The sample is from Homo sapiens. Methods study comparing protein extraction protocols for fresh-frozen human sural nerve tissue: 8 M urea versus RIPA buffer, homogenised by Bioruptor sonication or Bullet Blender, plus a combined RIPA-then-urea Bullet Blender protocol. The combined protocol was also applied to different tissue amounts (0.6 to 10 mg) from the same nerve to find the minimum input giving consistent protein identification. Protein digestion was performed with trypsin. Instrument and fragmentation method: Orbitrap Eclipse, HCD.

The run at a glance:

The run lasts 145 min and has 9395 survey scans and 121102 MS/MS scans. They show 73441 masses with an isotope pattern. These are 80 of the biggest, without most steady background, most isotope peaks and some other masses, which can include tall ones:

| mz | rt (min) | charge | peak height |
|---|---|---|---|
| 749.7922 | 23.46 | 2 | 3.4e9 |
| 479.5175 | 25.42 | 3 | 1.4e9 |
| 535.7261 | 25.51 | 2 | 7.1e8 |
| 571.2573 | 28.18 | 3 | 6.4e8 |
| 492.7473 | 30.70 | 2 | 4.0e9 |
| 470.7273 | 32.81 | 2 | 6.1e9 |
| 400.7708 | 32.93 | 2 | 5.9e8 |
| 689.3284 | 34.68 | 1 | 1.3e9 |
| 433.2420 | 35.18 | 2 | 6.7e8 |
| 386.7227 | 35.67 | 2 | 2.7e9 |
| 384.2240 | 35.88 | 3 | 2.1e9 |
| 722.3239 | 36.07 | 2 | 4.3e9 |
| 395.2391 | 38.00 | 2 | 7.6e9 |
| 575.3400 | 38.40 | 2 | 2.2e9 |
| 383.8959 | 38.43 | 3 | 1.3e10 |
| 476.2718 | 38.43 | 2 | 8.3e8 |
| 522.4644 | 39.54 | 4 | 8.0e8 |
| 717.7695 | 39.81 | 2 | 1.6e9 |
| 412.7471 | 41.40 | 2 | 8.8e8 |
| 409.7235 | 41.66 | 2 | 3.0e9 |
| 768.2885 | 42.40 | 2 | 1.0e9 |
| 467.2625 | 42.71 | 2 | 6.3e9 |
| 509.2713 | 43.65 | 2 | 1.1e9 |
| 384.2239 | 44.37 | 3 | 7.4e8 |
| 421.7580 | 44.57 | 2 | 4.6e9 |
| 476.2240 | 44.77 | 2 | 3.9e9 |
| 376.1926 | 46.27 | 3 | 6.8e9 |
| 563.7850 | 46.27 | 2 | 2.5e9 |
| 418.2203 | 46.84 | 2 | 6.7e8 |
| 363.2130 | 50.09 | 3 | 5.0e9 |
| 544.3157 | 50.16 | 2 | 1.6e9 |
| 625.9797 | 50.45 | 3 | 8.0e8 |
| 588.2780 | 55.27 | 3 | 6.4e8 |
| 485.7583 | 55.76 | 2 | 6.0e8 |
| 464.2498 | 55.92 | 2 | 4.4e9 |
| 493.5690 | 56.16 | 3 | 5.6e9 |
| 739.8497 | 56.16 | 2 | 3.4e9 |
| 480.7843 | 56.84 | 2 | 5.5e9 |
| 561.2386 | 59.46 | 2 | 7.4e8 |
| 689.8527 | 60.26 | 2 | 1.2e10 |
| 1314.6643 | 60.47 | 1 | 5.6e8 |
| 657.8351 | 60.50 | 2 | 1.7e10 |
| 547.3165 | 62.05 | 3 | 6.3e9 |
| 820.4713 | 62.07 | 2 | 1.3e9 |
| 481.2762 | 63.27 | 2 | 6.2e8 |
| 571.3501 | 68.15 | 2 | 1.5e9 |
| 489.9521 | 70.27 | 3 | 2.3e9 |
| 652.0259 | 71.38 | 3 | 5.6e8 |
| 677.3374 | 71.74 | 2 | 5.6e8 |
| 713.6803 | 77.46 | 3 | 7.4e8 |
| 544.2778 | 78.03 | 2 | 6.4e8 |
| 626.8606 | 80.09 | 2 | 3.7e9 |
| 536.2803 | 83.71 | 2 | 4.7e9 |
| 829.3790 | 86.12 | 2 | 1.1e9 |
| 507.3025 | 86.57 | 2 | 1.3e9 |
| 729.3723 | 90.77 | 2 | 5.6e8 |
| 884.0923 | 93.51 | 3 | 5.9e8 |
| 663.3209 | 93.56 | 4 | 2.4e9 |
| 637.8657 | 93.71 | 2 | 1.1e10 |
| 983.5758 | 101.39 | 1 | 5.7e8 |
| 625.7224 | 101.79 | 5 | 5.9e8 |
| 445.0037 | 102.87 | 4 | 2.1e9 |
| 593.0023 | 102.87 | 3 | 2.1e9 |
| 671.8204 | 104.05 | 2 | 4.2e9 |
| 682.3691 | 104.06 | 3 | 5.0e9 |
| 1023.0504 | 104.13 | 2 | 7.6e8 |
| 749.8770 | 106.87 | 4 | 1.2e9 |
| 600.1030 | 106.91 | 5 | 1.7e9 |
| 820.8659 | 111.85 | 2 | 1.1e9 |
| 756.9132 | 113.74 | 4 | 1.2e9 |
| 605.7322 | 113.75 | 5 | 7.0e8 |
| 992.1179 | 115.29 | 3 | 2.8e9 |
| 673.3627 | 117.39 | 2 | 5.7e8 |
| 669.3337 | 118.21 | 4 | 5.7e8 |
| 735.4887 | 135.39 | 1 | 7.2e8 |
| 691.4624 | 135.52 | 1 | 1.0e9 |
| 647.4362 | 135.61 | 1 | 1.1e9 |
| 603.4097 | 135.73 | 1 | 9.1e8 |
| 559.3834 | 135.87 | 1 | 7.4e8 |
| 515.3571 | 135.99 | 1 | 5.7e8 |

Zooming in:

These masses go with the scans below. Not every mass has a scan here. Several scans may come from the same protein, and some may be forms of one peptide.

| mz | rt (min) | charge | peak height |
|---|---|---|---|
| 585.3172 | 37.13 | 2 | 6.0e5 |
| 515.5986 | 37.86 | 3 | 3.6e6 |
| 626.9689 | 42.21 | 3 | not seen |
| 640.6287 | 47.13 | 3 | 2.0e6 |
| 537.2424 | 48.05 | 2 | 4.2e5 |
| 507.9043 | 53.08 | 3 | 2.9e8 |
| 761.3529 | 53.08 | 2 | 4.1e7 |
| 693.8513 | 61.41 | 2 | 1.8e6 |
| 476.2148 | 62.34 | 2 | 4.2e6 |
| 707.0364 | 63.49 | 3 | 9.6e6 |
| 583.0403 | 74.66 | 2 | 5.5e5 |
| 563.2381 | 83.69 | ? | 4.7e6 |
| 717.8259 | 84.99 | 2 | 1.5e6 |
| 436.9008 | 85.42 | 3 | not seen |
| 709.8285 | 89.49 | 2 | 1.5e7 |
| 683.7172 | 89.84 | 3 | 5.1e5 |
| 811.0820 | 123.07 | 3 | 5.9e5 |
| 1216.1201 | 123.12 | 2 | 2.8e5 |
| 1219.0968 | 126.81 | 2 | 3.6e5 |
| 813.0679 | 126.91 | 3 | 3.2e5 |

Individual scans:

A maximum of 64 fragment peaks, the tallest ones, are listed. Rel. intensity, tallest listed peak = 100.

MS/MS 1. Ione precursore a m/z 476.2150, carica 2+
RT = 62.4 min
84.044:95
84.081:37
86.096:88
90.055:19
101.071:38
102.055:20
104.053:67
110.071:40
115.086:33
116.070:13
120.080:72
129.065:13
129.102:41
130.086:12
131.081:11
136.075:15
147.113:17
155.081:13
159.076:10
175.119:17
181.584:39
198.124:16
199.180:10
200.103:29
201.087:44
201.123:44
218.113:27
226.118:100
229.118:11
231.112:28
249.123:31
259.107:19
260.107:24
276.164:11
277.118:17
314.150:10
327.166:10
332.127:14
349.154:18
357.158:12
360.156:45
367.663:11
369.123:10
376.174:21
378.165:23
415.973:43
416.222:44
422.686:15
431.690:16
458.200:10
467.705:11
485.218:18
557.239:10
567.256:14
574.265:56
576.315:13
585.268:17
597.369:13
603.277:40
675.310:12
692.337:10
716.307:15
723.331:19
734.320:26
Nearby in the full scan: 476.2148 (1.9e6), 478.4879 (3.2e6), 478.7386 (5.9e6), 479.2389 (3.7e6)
Interpreted peaks:
90.055  y1
218.113  y2
349.154  y3
574.265  y5
675.310  y6
277.118  b2
378.165  b3
603.277  b5
734.320  b6
200.103  y2-H2O
201.087  y2-NH3
332.127  y3-NH3
557.239  y5-NH3
259.107  b2-H2O
360.156  b3-H2O
585.268  b5-H2O
716.307  b6-H2O
102.055  a1
249.123  a2
467.705  parent-NH3^2
327.166  internal-TPQ
357.158  internal-PQM
485.218  internal-PQMQ
84.044  E-H2O immonium
101.071  Q immonium
104.053  M immonium
120.080  F immonium
Best match: EFTPQMQA, 98%

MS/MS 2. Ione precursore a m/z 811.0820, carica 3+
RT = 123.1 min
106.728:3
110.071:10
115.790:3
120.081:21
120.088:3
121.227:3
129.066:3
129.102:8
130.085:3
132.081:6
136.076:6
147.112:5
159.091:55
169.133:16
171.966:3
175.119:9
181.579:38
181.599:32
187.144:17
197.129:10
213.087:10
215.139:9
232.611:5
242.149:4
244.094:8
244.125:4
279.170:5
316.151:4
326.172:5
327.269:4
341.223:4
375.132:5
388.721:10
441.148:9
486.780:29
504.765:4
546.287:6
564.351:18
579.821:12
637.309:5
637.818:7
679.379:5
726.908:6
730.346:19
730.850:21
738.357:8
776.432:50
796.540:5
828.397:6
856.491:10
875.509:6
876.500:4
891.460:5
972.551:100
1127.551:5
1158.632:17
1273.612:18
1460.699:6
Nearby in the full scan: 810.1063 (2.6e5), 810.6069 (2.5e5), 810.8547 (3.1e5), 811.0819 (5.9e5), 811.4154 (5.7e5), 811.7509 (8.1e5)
Interpreted peaks:
175.119  y1
564.351  y4
679.379  y5
776.432  y6
388.721  y6^2
972.551  y8
486.780  y8^2
1158.632  y9
579.821  y9^2
215.139  b2
1273.612  b11
197.129  b2-H2O
1127.551  b10-H2O
187.144  a2
213.087  internal-PD
242.149  internal-LQ
244.094  internal-DQ
326.172  internal-PDI
375.132  internal-DQM
136.076  Y immonium
159.091  W immonium
Best match: TIDQMLNSELQWPVPDIYLR, 90%

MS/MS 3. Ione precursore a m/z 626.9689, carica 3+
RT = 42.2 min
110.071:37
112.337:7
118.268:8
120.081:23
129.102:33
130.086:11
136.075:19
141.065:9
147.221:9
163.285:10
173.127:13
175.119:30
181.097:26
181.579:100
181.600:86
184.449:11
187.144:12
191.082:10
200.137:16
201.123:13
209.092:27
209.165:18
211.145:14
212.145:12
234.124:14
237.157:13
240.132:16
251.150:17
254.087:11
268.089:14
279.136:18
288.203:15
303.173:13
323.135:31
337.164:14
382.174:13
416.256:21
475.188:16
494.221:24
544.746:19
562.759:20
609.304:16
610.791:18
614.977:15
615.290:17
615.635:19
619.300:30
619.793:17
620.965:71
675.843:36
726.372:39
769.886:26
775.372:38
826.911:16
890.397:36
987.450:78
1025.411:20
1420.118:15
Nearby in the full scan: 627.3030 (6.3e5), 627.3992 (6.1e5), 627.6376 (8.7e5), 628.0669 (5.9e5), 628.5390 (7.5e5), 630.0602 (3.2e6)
Interpreted peaks:
175.119  y1
303.173  y3
775.372  y8
890.397  y9
987.450  y10
562.759  y11^2
619.300  y12^2
675.843  y13^2
726.372  y14^2
769.886  y15^2
826.911  y16^2
610.791  y12-NH3^2
209.092  b2-H2O
323.135  b3-H2O
620.965  parent-H2O^3
251.150  internal-LH
110.071  H immonium
Best match: EPNSTILHPN[Deamidated]GGTEQGAR, 99%

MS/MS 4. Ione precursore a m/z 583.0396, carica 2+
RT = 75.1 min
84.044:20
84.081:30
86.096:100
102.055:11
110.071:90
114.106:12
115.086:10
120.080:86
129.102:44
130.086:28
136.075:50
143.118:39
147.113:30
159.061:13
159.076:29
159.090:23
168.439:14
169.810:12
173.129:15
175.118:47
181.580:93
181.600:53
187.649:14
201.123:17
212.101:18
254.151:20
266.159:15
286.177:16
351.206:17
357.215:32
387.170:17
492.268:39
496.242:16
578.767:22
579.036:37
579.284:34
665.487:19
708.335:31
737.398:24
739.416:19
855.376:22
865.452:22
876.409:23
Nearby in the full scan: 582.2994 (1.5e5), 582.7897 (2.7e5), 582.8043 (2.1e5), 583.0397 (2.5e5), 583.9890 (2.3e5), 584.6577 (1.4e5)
Interpreted peaks: none
Best match: none found

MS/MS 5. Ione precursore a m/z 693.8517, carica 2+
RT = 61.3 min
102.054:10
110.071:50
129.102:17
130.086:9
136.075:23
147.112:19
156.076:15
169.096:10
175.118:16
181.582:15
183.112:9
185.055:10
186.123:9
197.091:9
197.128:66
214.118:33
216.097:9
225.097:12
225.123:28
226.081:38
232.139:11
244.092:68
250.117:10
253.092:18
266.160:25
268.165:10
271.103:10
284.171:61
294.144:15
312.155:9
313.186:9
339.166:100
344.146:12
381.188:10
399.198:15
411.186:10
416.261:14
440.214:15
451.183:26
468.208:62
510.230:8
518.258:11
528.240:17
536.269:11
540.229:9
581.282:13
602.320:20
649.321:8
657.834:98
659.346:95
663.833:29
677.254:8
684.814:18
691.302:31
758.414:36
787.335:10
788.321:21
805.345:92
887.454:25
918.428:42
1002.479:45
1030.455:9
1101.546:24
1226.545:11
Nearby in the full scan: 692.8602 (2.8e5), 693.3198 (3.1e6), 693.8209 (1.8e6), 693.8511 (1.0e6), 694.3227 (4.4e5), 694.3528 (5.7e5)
Interpreted peaks:
175.118  y1
602.320  y5
758.414  y6
887.454  y7
102.054  E immonium
Best match: QEELERDLAQR, 70%

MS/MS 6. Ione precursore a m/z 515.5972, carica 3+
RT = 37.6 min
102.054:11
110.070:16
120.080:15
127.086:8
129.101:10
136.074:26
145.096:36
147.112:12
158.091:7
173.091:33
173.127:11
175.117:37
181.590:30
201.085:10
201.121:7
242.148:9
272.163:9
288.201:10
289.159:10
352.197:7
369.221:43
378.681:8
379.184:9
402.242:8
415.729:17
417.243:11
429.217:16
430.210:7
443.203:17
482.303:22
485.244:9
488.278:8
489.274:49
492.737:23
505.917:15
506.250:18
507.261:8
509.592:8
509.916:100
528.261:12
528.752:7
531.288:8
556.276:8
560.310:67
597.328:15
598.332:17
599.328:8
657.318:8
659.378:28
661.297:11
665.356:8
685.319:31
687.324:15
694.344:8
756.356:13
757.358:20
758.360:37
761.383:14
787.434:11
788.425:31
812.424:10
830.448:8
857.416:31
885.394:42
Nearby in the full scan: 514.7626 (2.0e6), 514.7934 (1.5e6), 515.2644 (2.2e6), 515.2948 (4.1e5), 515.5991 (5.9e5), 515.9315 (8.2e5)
Interpreted peaks:
147.112  y1
665.356  y13^2
485.244  b5
756.356  b8
885.394  b9
272.163  y5-H2O^2
509.592  parent-H2O^3
509.916  parent-NH3^3
102.054  E immonium
Best match: SQTPAPSSEVVLDSK, 55%

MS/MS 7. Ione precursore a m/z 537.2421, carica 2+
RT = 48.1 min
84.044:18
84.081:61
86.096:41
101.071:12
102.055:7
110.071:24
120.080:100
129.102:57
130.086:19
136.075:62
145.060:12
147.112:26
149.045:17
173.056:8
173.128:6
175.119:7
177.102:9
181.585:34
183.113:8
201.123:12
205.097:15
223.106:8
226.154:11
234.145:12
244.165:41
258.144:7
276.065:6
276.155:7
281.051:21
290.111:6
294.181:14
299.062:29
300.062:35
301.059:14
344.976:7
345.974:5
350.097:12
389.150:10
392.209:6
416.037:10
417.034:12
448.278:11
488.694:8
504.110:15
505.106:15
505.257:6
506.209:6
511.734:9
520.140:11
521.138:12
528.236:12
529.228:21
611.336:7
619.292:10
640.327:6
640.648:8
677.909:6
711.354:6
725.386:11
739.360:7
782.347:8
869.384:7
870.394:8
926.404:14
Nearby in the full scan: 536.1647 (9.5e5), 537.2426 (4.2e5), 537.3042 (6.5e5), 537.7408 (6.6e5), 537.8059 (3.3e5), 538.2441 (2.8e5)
Interpreted peaks:
147.112  y1
276.155  y2
506.209  y4
619.292  y5
782.347  y6
869.384  y7
926.404  y8
205.097  b2
129.102  y1-H2O
130.086  y1-NH3
258.144  y2-H2O
177.102  a2
528.236  parent-H2O^2
84.044  E-H2O immonium
84.081  K-NH3 immonium
86.096  L/I immonium
102.055  E immonium
120.080  F immonium
136.075  Y immonium
870.394  y7 isotope
Best match: FGSYLDDEK, 98%

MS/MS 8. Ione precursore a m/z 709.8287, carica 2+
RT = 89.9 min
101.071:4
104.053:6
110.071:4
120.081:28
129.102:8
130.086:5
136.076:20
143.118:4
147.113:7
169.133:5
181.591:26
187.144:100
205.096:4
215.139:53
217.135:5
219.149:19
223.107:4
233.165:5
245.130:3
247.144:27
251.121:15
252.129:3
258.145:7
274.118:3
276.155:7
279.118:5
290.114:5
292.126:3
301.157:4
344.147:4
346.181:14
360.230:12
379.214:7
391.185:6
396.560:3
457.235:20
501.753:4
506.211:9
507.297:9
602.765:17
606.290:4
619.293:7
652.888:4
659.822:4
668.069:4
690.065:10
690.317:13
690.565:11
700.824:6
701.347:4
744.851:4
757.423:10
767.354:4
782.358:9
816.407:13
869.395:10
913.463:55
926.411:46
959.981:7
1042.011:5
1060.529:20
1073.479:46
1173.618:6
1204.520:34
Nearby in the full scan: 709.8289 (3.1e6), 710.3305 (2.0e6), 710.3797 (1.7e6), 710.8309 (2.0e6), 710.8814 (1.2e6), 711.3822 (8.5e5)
Relative to scan 7, this peptide measures about 345.17 Da heavier. Shared peaks include that scan's y1, y2, y4, y5, y6, y7 and y8.
Interpreted peaks:
147.113  y1
276.155  y2
391.185  y3
506.211  y4
619.293  y5
782.358  y6
869.395  y7
926.411  y8
1073.479  y9
1204.520  y10
602.765  y10^2
215.139  b2
346.181  b3
129.102  y1-H2O
130.086  y1-NH3
258.145  y2-H2O
187.144  a2
700.824  parent-H2O^2
205.096  internal-FG
217.135  internal-LM-CO
245.130  internal-LM
251.121  internal-MF-CO
279.118  internal-MF
344.147  internal-LDD
104.053  M immonium
120.081  F immonium
136.076  Y immonium
Best match: TLMFGSYLDDEK, 99%

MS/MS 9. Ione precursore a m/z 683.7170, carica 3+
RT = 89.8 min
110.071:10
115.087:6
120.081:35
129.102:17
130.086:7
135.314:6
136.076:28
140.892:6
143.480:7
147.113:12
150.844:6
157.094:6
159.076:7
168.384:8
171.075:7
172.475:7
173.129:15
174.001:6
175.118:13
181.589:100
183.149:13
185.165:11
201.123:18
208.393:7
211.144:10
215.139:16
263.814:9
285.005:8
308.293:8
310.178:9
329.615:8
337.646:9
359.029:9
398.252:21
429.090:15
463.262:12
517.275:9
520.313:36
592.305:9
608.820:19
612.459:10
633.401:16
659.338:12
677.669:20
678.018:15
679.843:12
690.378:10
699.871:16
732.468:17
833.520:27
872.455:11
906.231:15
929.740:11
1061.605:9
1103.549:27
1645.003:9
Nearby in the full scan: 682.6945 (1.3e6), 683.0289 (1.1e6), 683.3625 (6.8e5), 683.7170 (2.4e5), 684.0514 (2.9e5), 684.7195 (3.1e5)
Interpreted peaks:
147.113  y1
310.178  y2
520.313  y4
633.401  y5
732.468  y6
833.520  y7
1061.605  y9
398.252  b3
1103.549  b9
608.820  b10^2
659.338  b11^2
129.102  y1-H2O
130.086  y1-NH3
699.871  b12-H2O^2
136.076  Y immonium
Best match: RLQPQTTYDITVLPIYK, 99%

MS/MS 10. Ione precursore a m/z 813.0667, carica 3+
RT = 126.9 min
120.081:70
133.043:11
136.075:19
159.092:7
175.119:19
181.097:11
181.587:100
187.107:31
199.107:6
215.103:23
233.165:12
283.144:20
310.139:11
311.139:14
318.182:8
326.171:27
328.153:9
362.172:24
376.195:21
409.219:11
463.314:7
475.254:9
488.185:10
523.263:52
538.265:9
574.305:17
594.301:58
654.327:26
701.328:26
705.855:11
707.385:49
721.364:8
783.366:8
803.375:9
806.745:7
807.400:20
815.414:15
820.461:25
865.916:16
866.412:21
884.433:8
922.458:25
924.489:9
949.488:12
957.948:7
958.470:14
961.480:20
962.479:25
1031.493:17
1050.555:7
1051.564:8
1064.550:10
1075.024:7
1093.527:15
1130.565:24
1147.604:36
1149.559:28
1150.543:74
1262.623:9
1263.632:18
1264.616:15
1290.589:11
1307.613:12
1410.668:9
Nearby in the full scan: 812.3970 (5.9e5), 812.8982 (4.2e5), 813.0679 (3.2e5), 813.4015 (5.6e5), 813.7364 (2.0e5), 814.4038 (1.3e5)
Interpreted peaks:
175.119  y1
376.195  y3
523.263  y4
594.301  y5
707.385  y6
820.461  y7
475.254  y8^2
1050.555  y9
1147.604  y10
574.305  y10^2
654.327  y11^2
311.139  b2
783.366  b6
884.433  b7
1031.493  b8
1130.565  b9
1290.589  b10
866.412  b7-H2O
283.144  a2
807.400  parent-NH3^3
181.097  internal-PT-H2O
199.107  internal-PT
310.139  internal-PTE-H2O
326.171  internal-PLD
328.153  internal-PTE
488.185  internal-C[Carbamidomethyl]PTE
120.081  F immonium
133.043  C(cam) immonium
136.075  Y immonium
1051.564  y9 isotope
Best match: FYPLDFTFVC[Carbamidomethyl]PTEIIAFSNR, 99%

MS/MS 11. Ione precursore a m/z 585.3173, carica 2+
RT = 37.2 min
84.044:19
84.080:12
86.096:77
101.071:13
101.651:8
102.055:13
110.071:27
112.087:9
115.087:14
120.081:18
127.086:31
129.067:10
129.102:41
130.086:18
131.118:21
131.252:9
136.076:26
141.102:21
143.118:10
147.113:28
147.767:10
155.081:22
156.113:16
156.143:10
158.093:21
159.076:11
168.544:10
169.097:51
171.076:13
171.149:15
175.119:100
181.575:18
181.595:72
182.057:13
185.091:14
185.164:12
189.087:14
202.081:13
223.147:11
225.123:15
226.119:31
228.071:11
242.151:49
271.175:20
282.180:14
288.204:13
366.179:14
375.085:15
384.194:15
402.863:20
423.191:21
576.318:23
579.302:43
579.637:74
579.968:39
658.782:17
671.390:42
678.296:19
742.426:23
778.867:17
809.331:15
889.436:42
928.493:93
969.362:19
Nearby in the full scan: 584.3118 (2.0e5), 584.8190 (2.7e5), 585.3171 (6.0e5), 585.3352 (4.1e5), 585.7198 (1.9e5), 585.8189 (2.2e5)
Interpreted peaks:
175.119  y1
288.204  y2
671.390  y6
742.426  y7
928.493  y9
242.151  b2
158.093  y1-NH3
225.123  b2-NH3
271.175  a3
576.318  parent-H2O^2
84.044  E-H2O immonium
86.096  L/I immonium
101.071  Q immonium
102.055  E immonium
112.087  R-NH3 immonium
Best match: LQGEAPQSALR, 98%

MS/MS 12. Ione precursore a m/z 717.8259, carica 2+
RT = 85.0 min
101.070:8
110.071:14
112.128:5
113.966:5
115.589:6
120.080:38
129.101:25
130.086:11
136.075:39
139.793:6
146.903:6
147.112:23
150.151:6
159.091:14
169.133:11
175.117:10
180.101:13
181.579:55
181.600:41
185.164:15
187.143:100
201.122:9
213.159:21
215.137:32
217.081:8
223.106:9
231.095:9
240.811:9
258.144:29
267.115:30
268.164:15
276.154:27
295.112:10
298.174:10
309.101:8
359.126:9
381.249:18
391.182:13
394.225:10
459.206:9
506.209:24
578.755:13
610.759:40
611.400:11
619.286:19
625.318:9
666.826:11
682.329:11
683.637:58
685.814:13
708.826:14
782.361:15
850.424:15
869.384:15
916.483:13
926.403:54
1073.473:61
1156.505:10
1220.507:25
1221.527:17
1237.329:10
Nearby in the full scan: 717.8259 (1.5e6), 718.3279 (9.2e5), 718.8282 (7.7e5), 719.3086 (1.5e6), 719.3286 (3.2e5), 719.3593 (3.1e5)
Against scan 8, the neutral mass is about 15.99 Da heavier. Shared peaks include that scan's y2, y3, y4, y5, y6, y7, y8 and y9. Shifted by that mass, divided by the ion's charge: that scan's y10 to 1220.507, y10^2 to 610.759.
Interpreted peaks:
147.112  y1
276.154  y2
391.182  y3
506.209  y4
619.286  y5
782.361  y6
869.384  y7
926.403  y8
1073.473  y9
1220.507  y10
610.759  y10^2
215.137  b2
129.101  y1-H2O
130.086  y1-NH3
258.144  y2-H2O
1156.505  y10-CH4SO
578.755  y10-CH4SO^2
298.174  b3-CH4SO
187.143  a2
708.826  parent-H2O^2
267.115  internal-M[Oxidation]F-CO
295.112  internal-M[Oxidation]F
120.080  F immonium
136.075  Y immonium
Best match: TLM[Oxidation]FGSYLDDEK, 99%

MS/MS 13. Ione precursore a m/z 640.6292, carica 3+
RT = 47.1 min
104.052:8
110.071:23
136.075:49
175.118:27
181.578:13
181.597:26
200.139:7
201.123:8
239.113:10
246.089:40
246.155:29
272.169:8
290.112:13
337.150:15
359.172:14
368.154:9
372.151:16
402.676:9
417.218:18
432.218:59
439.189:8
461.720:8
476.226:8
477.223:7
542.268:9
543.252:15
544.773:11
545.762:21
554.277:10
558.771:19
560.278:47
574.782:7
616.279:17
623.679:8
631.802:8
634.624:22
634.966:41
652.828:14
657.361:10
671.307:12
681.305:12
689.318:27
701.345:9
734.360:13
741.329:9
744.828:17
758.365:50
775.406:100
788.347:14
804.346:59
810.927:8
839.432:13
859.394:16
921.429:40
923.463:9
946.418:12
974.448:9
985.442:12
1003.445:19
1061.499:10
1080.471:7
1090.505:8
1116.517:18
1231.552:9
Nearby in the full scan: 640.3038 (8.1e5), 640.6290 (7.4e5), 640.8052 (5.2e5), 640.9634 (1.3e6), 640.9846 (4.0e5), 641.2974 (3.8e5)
Interpreted peaks:
175.118  y1
246.155  y2
432.218  y4
560.278  y5
689.318  y6
804.346  y7
402.676  y7^2
974.448  y9
788.347  b7
859.394  b8
946.418  b9
1003.445  b10
1116.517  b11
558.771  b11^2
1231.552  b12
616.279  b12^2
744.828  b14^2
542.268  y5-H2O
543.252  y5-NH3
671.307  y6-H2O
741.329  y14-H2O^2
290.112  b3-H2O
985.442  b10-H2O
634.624  parent-H2O^3
239.113  internal-TH
368.154  internal-THE
439.189  internal-THEA
110.071  H immonium
136.075  Y immonium
Best match: GSYLTHEASGLDEQGEAR, 99%
Probably co-isolated: MNLYGFHGGQR/2 at m/z 640.30, with b2 246.089, b3 359.172, y4 417.218, y5 554.277, y6 701.345, y7 758.365, y8 921.429

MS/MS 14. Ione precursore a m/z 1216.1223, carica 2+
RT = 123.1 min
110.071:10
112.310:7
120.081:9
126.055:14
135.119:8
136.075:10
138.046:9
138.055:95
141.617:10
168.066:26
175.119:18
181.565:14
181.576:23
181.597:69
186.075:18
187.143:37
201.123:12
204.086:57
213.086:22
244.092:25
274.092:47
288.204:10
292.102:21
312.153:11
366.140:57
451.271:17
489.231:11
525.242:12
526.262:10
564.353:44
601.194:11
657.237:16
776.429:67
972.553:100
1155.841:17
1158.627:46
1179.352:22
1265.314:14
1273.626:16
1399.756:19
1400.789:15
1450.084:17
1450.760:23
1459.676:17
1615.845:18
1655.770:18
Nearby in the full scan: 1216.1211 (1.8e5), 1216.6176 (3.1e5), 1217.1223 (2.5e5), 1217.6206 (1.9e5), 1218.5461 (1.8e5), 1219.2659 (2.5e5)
The same neutral mass as scan 2, at another charge and at about the same time. The peaks in common include scan 2's b11, y1, y4, y6, y8 and y9.
Interpreted peaks:
175.119  y1
288.204  y2
451.271  y3
564.353  y4
776.429  y6
972.553  y8
1158.627  y9
1399.756  y11
1615.845  y13
1273.626  b11
1459.676  b12
312.153  b3-H2O
187.143  a2
489.231  internal-PDIY
136.075  Y immonium
Best match: TIDQMLNSELQWPVPDIYLR, 90%

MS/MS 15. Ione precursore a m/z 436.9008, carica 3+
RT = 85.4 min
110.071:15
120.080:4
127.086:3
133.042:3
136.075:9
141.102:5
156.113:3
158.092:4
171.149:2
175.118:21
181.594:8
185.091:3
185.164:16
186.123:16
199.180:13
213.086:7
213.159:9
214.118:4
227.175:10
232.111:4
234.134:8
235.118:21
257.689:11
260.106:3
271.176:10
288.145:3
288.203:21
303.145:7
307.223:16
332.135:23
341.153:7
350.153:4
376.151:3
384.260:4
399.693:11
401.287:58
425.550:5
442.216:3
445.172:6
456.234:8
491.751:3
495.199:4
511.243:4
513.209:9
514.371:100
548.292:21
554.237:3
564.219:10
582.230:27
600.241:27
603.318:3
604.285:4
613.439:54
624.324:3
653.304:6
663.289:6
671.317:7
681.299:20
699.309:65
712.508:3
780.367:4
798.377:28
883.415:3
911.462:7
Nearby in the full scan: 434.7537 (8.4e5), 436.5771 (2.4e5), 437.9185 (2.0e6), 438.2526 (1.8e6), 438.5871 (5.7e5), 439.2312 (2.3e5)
Interpreted peaks:
699.309  y5
350.153  y5^2
911.462  y7
456.234  y7^2
491.751  y8^2
548.292  y9^2
214.118  b2
681.299  y5-H2O
341.153  y5-H2O^2
186.123  a2
120.080  F immonium
Best match: NVIAVLEEFM[Oxidation]K, 35%

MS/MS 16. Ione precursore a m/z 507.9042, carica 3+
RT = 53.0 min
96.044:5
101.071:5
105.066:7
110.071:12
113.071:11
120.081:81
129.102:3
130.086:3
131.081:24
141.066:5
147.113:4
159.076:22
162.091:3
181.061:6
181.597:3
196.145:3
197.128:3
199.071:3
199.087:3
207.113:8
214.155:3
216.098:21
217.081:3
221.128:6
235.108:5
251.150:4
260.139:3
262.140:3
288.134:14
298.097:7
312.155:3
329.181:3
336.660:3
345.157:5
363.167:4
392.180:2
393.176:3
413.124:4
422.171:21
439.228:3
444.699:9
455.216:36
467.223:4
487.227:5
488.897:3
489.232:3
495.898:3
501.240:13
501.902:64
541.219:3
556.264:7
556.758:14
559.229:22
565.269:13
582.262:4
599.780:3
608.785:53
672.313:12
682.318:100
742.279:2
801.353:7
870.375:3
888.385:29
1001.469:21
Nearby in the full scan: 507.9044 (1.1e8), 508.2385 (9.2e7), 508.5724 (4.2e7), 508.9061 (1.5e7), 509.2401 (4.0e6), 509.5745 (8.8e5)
Interpreted peaks:
147.113  y1
262.140  y2
422.171  y3
559.229  y4
672.313  y5
336.660  y5^2
801.353  y6
888.385  y7
444.699  y7^2
1001.469  y8
501.240  y8^2
565.269  y9^2
608.785  y10^2
682.318  y11^2
455.216  y11^3
488.897  y12^3
159.076  b2
393.176  b4
129.102  y1-H2O
130.086  y1-NH3
541.219  y4-H2O
392.180  y6-H2O^2
870.375  y7-H2O
556.264  y9-H2O^2
556.758  y9-NH3^2
599.780  y10-H2O^2
141.066  b2-H2O
288.134  b3-H2O
131.081  a2
501.902  parent-H2O^3
199.071  internal-SE-H2O
207.113  internal-FS-CO
216.098  internal-SQ
217.081  internal-SE
235.108  internal-FS
251.150  internal-LH
298.097  internal-HC[Carbamidomethyl]
329.181  internal-SQL
345.157  internal-FSQ-H2O
363.167  internal-FSQ
413.124  internal-HC[Carbamidomethyl]D
467.223  internal-SELH
101.071  Q immonium
110.071  H immonium
120.081  F immonium
489.232  y12^3 isotope
Best match: GTFSQLSELHC[Carbamidomethyl]DK, 99%

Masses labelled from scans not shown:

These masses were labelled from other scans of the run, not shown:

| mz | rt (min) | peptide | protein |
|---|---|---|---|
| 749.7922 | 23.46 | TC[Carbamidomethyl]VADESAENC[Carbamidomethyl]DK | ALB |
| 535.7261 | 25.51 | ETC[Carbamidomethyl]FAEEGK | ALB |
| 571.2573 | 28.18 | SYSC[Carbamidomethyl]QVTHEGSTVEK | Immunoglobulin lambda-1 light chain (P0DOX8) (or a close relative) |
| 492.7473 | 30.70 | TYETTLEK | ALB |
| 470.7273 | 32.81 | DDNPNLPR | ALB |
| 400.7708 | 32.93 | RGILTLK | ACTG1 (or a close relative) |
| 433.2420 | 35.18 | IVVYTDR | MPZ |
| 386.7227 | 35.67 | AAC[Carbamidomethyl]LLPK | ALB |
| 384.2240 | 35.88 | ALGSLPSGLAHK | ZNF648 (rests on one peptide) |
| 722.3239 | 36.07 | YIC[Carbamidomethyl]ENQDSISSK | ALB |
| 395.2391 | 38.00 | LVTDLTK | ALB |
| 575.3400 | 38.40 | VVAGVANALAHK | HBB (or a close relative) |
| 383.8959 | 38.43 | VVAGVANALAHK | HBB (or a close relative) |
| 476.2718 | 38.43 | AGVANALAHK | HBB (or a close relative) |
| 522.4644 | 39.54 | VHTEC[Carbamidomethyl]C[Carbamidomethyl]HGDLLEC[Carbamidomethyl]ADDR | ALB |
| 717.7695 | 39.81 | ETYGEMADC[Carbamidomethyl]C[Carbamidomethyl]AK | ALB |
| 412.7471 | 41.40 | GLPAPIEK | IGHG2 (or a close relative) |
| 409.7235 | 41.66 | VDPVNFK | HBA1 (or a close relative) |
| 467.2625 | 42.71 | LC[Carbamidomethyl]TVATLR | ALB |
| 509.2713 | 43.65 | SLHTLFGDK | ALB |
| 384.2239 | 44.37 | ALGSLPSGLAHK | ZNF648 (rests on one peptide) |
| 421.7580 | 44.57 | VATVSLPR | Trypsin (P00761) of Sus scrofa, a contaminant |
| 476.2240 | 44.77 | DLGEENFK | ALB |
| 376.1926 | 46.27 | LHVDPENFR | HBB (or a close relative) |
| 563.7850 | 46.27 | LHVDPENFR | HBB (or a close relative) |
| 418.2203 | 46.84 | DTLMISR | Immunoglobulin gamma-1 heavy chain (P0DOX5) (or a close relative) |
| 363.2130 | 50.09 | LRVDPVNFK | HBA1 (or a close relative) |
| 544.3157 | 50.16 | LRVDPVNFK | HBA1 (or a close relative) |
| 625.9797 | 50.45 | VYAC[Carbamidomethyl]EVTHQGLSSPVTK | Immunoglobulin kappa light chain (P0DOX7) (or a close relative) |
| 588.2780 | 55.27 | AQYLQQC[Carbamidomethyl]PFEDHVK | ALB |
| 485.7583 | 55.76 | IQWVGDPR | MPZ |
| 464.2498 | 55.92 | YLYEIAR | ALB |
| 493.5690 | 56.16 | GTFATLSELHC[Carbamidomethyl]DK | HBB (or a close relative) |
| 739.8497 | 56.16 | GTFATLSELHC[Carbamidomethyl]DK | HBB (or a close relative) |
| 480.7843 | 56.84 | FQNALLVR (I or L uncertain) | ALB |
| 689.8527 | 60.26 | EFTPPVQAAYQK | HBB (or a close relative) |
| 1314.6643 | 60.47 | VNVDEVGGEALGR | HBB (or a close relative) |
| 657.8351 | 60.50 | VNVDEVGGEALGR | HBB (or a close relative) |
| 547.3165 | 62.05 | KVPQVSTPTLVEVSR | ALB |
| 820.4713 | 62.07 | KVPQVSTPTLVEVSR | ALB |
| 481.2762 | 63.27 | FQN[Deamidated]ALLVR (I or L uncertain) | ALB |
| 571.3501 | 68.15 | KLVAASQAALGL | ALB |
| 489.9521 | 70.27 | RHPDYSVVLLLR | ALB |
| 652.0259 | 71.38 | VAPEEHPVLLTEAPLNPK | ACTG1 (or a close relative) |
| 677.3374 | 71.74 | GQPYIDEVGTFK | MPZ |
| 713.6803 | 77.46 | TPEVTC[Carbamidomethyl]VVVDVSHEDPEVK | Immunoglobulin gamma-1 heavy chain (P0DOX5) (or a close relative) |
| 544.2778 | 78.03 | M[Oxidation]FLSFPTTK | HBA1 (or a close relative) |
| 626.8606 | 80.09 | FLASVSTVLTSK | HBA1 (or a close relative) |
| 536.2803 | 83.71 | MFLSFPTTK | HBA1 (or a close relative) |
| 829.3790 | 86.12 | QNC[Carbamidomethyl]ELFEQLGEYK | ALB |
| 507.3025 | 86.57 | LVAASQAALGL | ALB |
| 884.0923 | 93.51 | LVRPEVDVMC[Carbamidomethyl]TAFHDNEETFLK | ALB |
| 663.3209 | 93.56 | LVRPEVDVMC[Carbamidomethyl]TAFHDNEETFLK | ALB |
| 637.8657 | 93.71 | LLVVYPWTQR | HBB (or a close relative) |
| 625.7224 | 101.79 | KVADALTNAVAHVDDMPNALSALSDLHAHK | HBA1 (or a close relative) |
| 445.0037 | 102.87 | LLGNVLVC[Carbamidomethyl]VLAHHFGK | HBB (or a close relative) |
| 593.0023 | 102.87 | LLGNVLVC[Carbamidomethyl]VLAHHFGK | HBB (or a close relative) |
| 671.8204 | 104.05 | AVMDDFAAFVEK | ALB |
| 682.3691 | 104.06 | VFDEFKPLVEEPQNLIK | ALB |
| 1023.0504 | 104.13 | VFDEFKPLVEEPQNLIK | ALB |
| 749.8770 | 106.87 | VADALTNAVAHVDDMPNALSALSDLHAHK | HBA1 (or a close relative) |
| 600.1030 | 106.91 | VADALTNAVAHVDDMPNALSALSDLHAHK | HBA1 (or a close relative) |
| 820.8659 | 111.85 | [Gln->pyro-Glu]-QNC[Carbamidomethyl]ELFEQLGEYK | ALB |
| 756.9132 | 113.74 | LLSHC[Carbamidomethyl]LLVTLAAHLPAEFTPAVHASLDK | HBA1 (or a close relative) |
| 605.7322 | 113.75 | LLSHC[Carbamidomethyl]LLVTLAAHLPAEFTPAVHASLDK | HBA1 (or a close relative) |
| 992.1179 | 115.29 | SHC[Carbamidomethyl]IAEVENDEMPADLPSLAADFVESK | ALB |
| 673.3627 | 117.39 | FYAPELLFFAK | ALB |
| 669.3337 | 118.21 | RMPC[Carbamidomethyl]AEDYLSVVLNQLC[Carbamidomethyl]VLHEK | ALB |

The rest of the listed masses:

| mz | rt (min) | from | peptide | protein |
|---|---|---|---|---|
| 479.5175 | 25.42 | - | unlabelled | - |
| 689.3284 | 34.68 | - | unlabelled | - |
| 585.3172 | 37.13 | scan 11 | LQGEAPQSALR | TRIOBP |
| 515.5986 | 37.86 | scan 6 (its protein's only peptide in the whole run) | SQTPAPSSEVVLDSK (uncertain) | GOLM1, if the peptide is right (rests on one peptide) |
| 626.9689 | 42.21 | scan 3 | EPNSTILHPN[Deamidated]GGTEQGAR | CYBRD1 |
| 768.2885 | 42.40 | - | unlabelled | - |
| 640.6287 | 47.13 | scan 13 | GSYLTHEASGLDEQGEAR | CADM4 |
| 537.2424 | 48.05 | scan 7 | FGSYLDDEK | ORM2 |
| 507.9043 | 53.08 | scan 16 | GTFSQLSELHC[Carbamidomethyl]DK | HBD (or a close relative) |
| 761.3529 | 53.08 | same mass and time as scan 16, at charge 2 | GTFSQLSELHC[Carbamidomethyl]DK | HBD (or a close relative) |
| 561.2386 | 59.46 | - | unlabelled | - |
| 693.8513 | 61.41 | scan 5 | QEELERDLAQR (uncertain) | TRIOBP, if the peptide is right |
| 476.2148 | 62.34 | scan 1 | EFTPQMQA | HBD (or a close relative) |
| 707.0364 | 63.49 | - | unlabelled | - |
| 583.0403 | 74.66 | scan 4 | unlabelled | - |
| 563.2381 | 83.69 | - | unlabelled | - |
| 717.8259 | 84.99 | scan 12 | TLM[Oxidation]FGSYLDDEK | ORM2 |
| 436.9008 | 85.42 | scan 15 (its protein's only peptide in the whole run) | NVIAVLEEFM[Oxidation]K (only a guess) | C17orf75, if the peptide is right (rests on one peptide) |
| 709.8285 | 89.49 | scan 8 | TLMFGSYLDDEK | ORM2 |
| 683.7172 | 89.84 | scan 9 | RLQPQTTYDITVLPIYK | COL12A1 |
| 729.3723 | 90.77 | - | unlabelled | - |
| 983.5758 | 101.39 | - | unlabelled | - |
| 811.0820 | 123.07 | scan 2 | TIDQMLNSELQWPVPDIYLR | APOB |
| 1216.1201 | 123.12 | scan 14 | TIDQMLNSELQWPVPDIYLR | APOB |
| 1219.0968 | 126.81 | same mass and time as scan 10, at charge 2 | FYPLDFTFVC[Carbamidomethyl]PTEIIAFSNR | PRDX2 |
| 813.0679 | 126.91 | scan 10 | FYPLDFTFVC[Carbamidomethyl]PTEIIAFSNR | PRDX2 |
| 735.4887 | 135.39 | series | likely a PEG-type polymer or detergent, in a series with steps of C2H4O | - |
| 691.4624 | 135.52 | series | likely a PEG-type polymer or detergent, in a series with steps of C2H4O | - |
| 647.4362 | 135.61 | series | likely a PEG-type polymer or detergent, in a series with steps of C2H4O | - |
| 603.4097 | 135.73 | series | likely a PEG-type polymer or detergent, in a series with steps of C2H4O | - |
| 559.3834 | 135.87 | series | likely a PEG-type polymer or detergent, in a series with steps of C2H4O | - |
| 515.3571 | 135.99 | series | likely a PEG-type polymer or detergent, in a series with steps of C2H4O | - |

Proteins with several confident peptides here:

- Scans 1 and 16: 2 peptides of Hemoglobin subunit delta (HBD, P02042). These scans cover residues 84-96 and 122-129 of its 147 residues.
- Scans 7, 8 and 12: 2 peptides of Alpha-1-acid glycoprotein 2 (ORM2, P19652). These scans cover residues 127-138 of its 201 residues.